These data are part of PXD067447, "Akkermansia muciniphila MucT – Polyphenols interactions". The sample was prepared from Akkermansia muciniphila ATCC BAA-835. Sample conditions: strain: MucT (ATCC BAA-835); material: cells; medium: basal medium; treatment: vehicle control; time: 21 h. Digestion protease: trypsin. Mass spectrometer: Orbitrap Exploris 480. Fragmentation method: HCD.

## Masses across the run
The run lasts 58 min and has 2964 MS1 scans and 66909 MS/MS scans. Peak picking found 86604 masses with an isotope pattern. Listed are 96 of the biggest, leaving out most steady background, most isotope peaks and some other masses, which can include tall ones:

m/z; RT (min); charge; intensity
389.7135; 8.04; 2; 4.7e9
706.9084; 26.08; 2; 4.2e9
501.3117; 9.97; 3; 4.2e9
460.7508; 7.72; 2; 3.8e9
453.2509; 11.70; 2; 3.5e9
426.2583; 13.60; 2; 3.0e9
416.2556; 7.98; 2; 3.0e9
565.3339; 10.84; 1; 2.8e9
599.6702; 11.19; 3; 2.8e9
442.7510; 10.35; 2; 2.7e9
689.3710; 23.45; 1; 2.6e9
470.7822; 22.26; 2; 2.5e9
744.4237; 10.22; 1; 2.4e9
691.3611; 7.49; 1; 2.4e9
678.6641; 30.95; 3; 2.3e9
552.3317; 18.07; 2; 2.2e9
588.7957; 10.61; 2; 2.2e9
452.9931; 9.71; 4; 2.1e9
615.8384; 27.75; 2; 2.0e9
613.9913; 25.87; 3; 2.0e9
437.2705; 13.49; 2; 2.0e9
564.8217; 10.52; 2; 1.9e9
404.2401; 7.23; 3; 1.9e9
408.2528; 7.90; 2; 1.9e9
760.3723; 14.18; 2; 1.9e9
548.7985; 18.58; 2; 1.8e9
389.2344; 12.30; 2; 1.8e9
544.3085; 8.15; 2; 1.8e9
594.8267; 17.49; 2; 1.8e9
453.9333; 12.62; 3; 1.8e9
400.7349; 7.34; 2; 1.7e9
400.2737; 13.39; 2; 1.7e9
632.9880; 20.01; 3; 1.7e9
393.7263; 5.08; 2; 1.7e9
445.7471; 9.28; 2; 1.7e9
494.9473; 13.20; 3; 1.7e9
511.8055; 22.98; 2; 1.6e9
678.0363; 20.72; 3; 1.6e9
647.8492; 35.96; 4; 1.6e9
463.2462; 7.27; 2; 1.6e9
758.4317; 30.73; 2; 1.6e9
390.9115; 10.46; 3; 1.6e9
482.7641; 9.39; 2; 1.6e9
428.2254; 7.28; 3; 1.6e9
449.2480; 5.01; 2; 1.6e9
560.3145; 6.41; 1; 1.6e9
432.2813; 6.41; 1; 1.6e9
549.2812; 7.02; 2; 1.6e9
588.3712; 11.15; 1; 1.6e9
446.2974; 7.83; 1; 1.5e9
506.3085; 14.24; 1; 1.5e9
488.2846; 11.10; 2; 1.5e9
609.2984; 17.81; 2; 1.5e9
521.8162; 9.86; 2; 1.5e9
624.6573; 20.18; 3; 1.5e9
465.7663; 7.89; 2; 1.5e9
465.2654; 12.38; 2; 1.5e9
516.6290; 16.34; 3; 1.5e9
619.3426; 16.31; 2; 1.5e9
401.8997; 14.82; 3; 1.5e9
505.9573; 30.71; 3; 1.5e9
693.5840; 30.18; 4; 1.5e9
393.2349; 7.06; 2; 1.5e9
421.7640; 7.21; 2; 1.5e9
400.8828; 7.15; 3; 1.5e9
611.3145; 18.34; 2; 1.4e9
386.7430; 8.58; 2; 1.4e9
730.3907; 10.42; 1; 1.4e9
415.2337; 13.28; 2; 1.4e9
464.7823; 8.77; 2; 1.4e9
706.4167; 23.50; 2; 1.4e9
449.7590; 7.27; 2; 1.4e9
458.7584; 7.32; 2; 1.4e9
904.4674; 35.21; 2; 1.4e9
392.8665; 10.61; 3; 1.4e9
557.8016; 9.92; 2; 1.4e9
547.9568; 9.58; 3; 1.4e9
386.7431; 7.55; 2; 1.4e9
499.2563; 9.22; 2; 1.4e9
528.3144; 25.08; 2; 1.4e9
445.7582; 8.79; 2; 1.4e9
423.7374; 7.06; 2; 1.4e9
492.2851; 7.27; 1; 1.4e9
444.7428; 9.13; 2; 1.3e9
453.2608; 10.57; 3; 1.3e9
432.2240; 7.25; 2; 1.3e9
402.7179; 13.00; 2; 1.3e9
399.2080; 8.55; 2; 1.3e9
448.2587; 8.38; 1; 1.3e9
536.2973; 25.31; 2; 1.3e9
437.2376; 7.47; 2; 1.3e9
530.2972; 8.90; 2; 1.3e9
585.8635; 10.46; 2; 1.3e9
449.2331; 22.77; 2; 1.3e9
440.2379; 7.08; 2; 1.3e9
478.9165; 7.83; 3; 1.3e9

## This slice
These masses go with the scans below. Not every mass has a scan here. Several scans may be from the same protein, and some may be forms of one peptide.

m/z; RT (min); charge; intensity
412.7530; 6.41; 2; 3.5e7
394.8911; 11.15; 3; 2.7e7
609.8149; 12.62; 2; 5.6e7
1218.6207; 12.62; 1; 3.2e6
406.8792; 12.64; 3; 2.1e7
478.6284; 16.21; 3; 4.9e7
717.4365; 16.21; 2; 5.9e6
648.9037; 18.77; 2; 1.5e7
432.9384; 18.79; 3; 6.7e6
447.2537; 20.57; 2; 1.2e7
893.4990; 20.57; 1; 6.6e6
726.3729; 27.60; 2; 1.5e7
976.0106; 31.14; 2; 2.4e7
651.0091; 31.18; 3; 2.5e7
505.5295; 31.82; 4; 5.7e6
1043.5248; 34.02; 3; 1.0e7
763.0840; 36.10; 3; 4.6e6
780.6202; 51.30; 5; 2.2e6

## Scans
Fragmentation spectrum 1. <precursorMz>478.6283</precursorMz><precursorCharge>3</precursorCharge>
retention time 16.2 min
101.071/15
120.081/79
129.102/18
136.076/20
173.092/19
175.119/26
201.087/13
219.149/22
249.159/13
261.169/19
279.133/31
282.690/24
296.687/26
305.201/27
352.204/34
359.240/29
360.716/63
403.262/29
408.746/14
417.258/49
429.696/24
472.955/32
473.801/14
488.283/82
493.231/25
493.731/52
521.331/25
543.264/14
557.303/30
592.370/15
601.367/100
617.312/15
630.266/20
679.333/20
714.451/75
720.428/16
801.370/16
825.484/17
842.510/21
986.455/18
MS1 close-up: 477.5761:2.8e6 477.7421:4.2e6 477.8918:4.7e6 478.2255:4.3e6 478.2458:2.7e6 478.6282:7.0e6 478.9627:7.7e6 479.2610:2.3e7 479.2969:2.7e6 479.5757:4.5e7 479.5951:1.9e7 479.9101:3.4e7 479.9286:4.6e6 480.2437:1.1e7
Interpretation: KRVHAQLLEALR (99%)
Protein: Glutamine amidotransferase class-II (Amuc_0458, B2UNI4)
Assignments: y1+ +R at 175.119, y3+ +AL at 359.240, y4+ +E at 488.283, y5+ +L at 601.367, y6+ +L at 714.451, y7+ +Q at 842.510, b4+ at 521.331, b4++ at 261.169, b5+ +A at 592.370, b5++ at 296.687, b6+ +Q at 720.428, b6++ at 360.716, b7++ +L at 417.258, b8++ +L at 473.801, y7-NH3+ at 825.484, b6-NH3++ at 352.204, b7-NH3++ at 408.746, prec-NH3+++ at 472.955, internal EA-CO at 173.092, internal EA at 201.087, Imm-Q at 101.071

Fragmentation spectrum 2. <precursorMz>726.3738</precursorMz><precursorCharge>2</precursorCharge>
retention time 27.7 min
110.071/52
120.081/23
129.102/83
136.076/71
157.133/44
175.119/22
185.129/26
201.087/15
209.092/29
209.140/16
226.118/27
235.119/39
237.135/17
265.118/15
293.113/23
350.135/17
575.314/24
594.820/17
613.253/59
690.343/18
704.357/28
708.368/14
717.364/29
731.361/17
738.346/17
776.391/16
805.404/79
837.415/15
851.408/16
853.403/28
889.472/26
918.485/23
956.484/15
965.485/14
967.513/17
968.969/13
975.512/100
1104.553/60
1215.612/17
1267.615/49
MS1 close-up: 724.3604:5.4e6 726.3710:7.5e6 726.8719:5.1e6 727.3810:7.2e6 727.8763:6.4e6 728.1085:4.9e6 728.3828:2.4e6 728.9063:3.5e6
Interpretation: AIYEGLTEAEISR (99%)
Protein: Glutamine amidotransferase class-II (Amuc_0458, B2UNI4)
Assignments: y1+ +R at 175.119, y5+ at 575.314, y6+ +E at 704.357, y7+ +T at 805.404, y8+ +L at 918.485, y9+ +G at 975.512, y10+ +E at 1104.553, y11+ +Y at 1267.615, b2+ +AI at 185.129, a2+ at 157.133, prec-H2O++ at 717.364, internal EA at 201.087, internal YE-CO at 265.118, internal YE at 293.113, internal YEG at 350.135, Imm-Y at 136.076

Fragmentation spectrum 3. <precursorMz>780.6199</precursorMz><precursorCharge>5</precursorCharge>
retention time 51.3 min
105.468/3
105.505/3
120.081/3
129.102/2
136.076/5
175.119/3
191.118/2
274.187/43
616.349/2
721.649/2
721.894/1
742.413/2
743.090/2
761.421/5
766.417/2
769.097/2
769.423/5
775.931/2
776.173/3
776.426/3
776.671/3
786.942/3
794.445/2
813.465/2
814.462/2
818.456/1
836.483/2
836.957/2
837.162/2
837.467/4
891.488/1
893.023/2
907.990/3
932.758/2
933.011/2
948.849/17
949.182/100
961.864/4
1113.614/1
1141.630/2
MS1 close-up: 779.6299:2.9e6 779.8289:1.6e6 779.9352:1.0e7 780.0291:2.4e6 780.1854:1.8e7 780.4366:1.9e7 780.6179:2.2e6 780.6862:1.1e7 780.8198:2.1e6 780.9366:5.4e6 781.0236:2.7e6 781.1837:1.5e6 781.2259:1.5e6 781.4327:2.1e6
Interpretation: AQLVSHVYDLTYGAVGPEDVLVALDDSIVRGTTLRR (30%) or AQLVSHVYDLTYGAVGPEDVLVAIDDSIVRGTTLRR (30%) or anything else (40%)
Protein: Glutamine amidotransferase class-II (Amuc_0458, B2UNI4), if the peptide is right
Assignments for the leading candidate: y1+ +R at 175.119, y14++ at 786.942, y15++ +V at 836.483, y16++ +L at 893.023, y20+++ at 742.413, y21++ +G at 1141.630, y21+++ at 761.421, y22+++ +V at 794.445, y25+++ +YGA at 891.488, y35^5 at 766.417, Imm-Y at 136.076

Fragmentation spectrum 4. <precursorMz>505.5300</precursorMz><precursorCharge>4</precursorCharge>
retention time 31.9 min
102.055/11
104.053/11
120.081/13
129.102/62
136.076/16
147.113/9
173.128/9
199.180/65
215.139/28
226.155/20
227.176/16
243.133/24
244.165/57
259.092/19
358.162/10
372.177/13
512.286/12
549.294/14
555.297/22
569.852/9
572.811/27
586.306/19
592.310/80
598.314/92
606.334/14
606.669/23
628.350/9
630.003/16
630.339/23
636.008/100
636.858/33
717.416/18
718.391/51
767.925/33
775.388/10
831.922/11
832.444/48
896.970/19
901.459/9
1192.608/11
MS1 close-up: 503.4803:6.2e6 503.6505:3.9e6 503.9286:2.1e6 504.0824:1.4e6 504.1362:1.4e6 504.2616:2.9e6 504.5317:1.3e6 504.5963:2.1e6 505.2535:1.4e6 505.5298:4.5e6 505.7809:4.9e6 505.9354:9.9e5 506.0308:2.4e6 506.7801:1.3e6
Interpretation: LLEEVYKACREELAKPK (99%)
Protein: Glutamine amidotransferase class-II (Amuc_0458, B2UNI4)
Assignments: y1+ +K at 147.113, y2+ +P at 244.165, y10++ at 572.811, y11++ +K at 636.858, y12++ +Y at 718.391, y13++ +V at 767.925, y13+++ at 512.286, y14++ +E at 832.444, y14+++ at 555.297, y15++ +E at 896.970, y15+++ at 598.314, y16+++ +L at 636.008, b2+ +LL at 227.176, y1-H2O+ at 129.102, y2-H2O+ at 226.155, y11-NH3++ at 628.350, a2+ at 199.180, internal LE-CO at 215.139, internal LE at 243.133, internal EE at 259.092, internal EEV at 358.162, internal LEE at 372.177, Imm-E at 102.055, Imm-Y at 136.076

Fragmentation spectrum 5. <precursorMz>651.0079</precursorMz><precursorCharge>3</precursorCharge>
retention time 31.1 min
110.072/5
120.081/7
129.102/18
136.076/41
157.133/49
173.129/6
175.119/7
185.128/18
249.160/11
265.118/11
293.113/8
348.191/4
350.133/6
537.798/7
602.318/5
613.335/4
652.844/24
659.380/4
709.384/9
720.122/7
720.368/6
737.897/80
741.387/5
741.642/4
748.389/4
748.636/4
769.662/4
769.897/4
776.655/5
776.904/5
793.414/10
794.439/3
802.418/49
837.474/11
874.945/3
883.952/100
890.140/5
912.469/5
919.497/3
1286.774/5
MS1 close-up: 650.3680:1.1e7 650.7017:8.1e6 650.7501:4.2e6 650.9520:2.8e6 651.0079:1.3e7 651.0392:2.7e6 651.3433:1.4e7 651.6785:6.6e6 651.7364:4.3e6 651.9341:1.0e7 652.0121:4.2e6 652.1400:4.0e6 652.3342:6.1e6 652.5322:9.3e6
Interpretation: AIYEGLTEAEISREITR (99%)
Protein: Glutamine amidotransferase class-II (Amuc_0458, B2UNI4)
Assignments: y1+ +R at 175.119, y9++ at 537.798, y10++ +E at 602.318, y11++ +T at 652.844, y12++ +L at 709.384, y13++ +G at 737.897, y14++ +E at 802.418, y15++ +Y at 883.952, b2+ +AI at 185.128, b3+ +Y at 348.191, b7+ at 748.389, y14-H2O++ at 793.414, y15-H2O++ at 874.945, a2+ at 157.133, internal YE-CO at 265.118, internal YE at 293.113, internal YEG at 350.133, Imm-Y at 136.076

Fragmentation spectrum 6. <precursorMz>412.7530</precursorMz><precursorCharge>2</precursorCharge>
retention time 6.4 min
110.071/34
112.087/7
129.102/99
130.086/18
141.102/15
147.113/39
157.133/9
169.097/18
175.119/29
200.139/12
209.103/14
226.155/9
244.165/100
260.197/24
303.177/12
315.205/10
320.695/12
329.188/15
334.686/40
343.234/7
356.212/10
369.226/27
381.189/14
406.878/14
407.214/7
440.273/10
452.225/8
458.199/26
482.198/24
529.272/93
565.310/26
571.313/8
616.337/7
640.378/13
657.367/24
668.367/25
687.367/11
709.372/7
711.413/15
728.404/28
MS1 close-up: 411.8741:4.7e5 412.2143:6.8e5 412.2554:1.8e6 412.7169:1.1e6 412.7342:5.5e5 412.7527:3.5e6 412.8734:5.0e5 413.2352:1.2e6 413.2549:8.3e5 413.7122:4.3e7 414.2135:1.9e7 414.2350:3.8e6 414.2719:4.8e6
Interpretation: IAHKDIK (99%)
Protein: Glutamine amidotransferase class-II (Amuc_0458, B2UNI4)
Assignments: y1+ +K at 147.113, y2+ +I at 260.197, y5+ +HKD at 640.378, y5++ at 320.695, y6+ +A at 711.413, y6++ at 356.212, b5+ at 565.310, y1-H2O+ at 129.102, y1-NH3+ at 130.086, a2+ at 157.133, internal HKD at 381.189, internal AHKD at 452.225, Imm-H at 110.071

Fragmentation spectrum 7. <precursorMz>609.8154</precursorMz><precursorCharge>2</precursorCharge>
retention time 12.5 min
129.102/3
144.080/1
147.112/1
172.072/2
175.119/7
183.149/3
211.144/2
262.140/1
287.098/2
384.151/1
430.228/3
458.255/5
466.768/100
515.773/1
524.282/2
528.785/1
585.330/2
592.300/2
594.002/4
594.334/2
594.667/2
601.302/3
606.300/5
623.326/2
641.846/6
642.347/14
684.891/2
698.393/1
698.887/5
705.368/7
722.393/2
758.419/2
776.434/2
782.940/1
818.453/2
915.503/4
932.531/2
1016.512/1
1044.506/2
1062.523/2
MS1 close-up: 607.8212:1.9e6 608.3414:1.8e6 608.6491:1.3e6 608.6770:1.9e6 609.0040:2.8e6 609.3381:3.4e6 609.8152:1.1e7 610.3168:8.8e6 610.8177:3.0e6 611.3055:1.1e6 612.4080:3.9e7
Interpretation: GNDPIVYRER (99%)
Protein: Glutamine amidotransferase class-II (Amuc_0458, B2UNI4)
Assignments: y1+ +R at 175.119, y4+ +YRE at 623.326, y5+ +V at 722.393, y7+ +PI at 932.531, y7++ at 466.768, y8++ +D at 524.282, b2+ +GN at 172.072, b3+ +D at 287.098, b4+ +P at 384.151, b9+ at 1044.506, y4-NH3+ at 606.300, y5-NH3+ at 705.368, y6-NH3+ at 818.453, y7-NH3+ at 915.503, y7-NH3++ at 458.255, y8-NH3++ at 515.773, a9+ at 1016.512, prec-NH3++ at 601.302, internal PI-CO at 183.149, internal PI at 211.144, internal PIVYRE at 758.419

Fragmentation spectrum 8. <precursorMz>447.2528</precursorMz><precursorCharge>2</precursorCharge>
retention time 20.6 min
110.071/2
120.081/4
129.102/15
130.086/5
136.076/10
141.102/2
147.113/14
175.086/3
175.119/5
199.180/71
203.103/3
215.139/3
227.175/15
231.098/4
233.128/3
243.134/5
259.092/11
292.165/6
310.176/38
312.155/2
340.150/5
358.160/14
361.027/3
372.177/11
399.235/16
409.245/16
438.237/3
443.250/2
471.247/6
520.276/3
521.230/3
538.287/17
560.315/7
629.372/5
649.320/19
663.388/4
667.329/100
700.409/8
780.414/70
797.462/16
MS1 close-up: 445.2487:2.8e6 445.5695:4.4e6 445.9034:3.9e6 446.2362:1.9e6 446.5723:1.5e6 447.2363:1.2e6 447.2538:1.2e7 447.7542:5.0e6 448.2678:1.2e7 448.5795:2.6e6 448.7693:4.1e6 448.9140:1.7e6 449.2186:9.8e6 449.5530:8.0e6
Interpretation: LLEEVYK (99%)
Protein: Glutamine amidotransferase class-II (Amuc_0458, B2UNI4)
Assignments: y1+ +K at 147.113, y2+ +Y at 310.176, y3+ +V at 409.245, y4+ +E at 538.287, y5+ +E at 667.329, y6+ +L at 780.414, b2+ +LL at 227.175, y1-H2O+ at 129.102, y1-NH3+ at 130.086, y2-H2O+ at 292.165, y4-H2O+ at 520.276, y5-H2O+ at 649.320, a2+ at 199.180, internal LE-CO at 215.139, internal EE-CO at 231.098, internal LE at 243.134, internal EE at 259.092, internal EEV-H2O at 340.150, internal EEV at 358.160, internal LEE at 372.177, internal LEEV at 471.247, Imm-Y at 136.076

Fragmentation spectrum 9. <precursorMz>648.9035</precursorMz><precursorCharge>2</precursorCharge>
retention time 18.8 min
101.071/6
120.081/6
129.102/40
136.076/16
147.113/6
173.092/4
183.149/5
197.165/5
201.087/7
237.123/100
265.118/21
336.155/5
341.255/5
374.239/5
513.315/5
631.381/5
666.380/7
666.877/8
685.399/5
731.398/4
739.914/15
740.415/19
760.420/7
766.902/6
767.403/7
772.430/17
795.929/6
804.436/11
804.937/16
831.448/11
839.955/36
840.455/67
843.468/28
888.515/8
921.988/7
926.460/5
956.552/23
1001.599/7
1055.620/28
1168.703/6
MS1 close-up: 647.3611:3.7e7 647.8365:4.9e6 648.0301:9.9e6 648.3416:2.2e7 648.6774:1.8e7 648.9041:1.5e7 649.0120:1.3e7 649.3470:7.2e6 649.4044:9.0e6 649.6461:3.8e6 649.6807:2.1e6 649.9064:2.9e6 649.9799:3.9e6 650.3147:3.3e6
Interpretation: KIVIASTAPQIR (99%)
Protein: Glutamine amidotransferase class-II (Amuc_0458, B2UNI4)
Assignments: y4+ at 513.315, y6+ +TA at 685.399, y7+ +S at 772.430, y8+ +A at 843.468, y9+ +I at 956.552, y10+ +V at 1055.620, y11+ +I at 1168.703, b3+ +KIV at 341.255, Imm-Q at 101.071
Probably mixed in: TYAEFSDKLKEKENLK, 3+, precursor 648.34. Ions: y1+ at 147.113, b2+ at 265.118, b3+ at 336.155, y3+ at 374.239, y5+ at 631.381, y6+ at 760.420, y7+ at 888.515, y8+ at 1001.599

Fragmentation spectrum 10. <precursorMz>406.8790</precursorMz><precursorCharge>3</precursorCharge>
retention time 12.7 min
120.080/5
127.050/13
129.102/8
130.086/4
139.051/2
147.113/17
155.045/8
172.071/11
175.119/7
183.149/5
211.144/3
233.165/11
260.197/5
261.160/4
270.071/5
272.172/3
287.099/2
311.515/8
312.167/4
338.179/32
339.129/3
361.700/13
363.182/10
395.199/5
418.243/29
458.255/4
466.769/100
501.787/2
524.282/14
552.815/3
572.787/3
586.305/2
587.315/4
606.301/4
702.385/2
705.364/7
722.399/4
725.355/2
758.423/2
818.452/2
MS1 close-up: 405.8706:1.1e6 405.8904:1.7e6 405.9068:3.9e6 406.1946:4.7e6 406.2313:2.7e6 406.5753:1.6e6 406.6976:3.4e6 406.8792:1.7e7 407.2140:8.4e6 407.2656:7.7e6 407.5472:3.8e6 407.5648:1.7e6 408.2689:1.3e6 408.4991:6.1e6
Same neutral mass as scan 7, at another charge and at about the same time. The peaks in common include that scan's b2+, b3+, y1+, y5+, y7++ and y8++.
Interpretation: GNDPIVYRER (99%)
Protein: Glutamine amidotransferase class-II (Amuc_0458, B2UNI4)
Assignments: y1+ +R at 175.119, y4++ +YRE at 312.167, y5+ +V at 722.399, y5++ at 361.700, y6++ +I at 418.243, y7++ +P at 466.769, y7+++ at 311.515, y8++ +D at 524.282, b2+ +GN at 172.071, b3+ +D at 287.099, y4-NH3+ at 606.301, y5-NH3+ at 705.364, y6-NH3+ at 818.452, y7-NH3++ at 458.255, y9-NH3++ at 572.787, b2-NH3+ at 155.045, b3-NH3+ at 270.071, internal PI-CO at 183.149, internal PI at 211.144, internal PIVYRE at 758.423

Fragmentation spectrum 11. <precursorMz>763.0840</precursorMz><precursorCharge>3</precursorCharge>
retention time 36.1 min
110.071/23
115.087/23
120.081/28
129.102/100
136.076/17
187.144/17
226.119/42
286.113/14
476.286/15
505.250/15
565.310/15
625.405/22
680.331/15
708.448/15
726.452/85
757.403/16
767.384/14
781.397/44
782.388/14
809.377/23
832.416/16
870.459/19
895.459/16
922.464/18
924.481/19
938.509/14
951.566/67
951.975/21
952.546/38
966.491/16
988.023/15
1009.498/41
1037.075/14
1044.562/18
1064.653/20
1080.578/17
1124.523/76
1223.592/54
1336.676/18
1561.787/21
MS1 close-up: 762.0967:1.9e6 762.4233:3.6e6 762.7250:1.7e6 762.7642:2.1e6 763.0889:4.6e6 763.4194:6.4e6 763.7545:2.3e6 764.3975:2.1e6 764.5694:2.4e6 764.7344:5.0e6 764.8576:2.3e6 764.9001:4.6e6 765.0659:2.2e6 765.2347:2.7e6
Interpretation: KALGAALTPQIVDSLEDRFDK (99%)
Protein: Glutamine amidotransferase class-II (Amuc_0458, B2UNI4)
Assignments: y4+ at 565.310, y5+ +D at 680.331, y6+ +E at 809.377, y7+ +L at 922.464, y8+ +S at 1009.498, y8++ at 505.250, y9+ +D at 1124.523, y10+ +V at 1223.592, y11+ +I at 1336.676, y13+ +PQ at 1561.787, y13++ at 781.397, y19++ at 1044.562, b7+ at 625.405, b8+ +T at 726.452, b10+ +PQ at 951.566, b10++ at 476.286, b11+ +I at 1064.653, y1-H2O+ at 129.102, b8-H2O+ at 708.448, prec-NH3+++ at 757.403, internal PQ at 226.119, Imm-F at 120.081

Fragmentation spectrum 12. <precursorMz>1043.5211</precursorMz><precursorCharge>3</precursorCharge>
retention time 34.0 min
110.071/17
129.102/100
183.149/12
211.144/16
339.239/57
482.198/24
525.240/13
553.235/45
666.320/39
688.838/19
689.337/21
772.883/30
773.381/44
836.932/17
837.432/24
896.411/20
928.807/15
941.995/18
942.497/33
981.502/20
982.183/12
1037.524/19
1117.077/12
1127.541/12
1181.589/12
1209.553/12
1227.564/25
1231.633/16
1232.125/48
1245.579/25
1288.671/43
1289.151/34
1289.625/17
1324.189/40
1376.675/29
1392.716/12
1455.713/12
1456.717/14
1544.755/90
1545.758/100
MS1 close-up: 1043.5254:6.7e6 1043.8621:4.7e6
Interpretation: ADGTHAITEFTTPLKPAPCSFEKIYFSR as its M+1 isotope (90%)
Protein: Glutamine amidotransferase class-II (Amuc_0458, B2UNI4)
Assignments: y7+ at 942.497, y11+ at 1376.675, y11++ at 688.838, y13+ +PA at 1544.755, y13++ at 772.883, y14++ +K at 836.932, y16++ +PL at 941.995, y21++ at 1231.633, b5+ at 482.198, b6+ +A at 553.235, b7+ +I at 666.320, b9+ +TE at 896.411, b12+ +FTT at 1245.579, b14+ +PL at 1455.713, b12-H2O+ at 1227.564, a6+ at 525.240, prec-NH3+++ at 1037.524, internal PL-CO at 183.149, internal PL at 211.144, internal PLK at 339.239, Imm-H at 110.071, y11++ 13C at 689.337, y13++ 13C at 773.381, y14++ 13C at 837.432, y21++ 13C at 1232.125, b14+ 13C at 1456.717, y13+ 13C at 1545.758

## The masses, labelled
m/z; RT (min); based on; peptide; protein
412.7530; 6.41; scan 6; IAHKDIK; Glutamine amidotransferase class-II (B2UNI4)
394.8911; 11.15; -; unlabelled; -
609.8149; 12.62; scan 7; GNDPIVYRER; Glutamine amidotransferase class-II (B2UNI4)
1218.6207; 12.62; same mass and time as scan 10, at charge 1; GNDPIVYRER; Glutamine amidotransferase class-II (B2UNI4)
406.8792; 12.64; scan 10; GNDPIVYRER; Glutamine amidotransferase class-II (B2UNI4)
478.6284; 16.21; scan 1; KRVHAQLLEALR; Glutamine amidotransferase class-II (B2UNI4)
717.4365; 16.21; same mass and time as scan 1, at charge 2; KRVHAQLLEALR; Glutamine amidotransferase class-II (B2UNI4)
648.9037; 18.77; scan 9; KIVIASTAPQIR; Glutamine amidotransferase class-II (B2UNI4)
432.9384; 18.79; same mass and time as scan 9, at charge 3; KIVIASTAPQIR; Glutamine amidotransferase class-II (B2UNI4)
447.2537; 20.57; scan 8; LLEEVYK; Glutamine amidotransferase class-II (B2UNI4)
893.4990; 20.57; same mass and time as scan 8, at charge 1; LLEEVYK; Glutamine amidotransferase class-II (B2UNI4)
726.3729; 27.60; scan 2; AIYEGLTEAEISR; Glutamine amidotransferase class-II (B2UNI4)
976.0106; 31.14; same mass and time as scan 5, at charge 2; AIYEGLTEAEISREITR; Glutamine amidotransferase class-II (B2UNI4)
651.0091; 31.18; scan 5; AIYEGLTEAEISREITR; Glutamine amidotransferase class-II (B2UNI4)
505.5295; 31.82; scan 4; LLEEVYKACREELAKPK; Glutamine amidotransferase class-II (B2UNI4)
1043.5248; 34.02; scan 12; ADGTHAITEFTTPLKPAPCSFEKIYFSR as its M+1 isotope; Glutamine amidotransferase class-II (B2UNI4)
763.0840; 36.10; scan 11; KALGAALTPQIVDSLEDRFDK; Glutamine amidotransferase class-II (B2UNI4)
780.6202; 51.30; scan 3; AQLVSHVYDLTYGAVGPEDVLVALDDSIVRGTTLRR (only a guess); Glutamine amidotransferase class-II (B2UNI4), if the peptide is right

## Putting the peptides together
- Scans 1, 2, 4, 5, 6, 7, 8, 9, 10, 11 and 12: 10 peptides of Glutamine amidotransferase class-II (Amuc_0458, B2UNI4). These scans cover residues 302-360, 387-398, 421-427, 487-498, 531-547 and 556-572 of its 639 residues. Scan 3 may belong here too.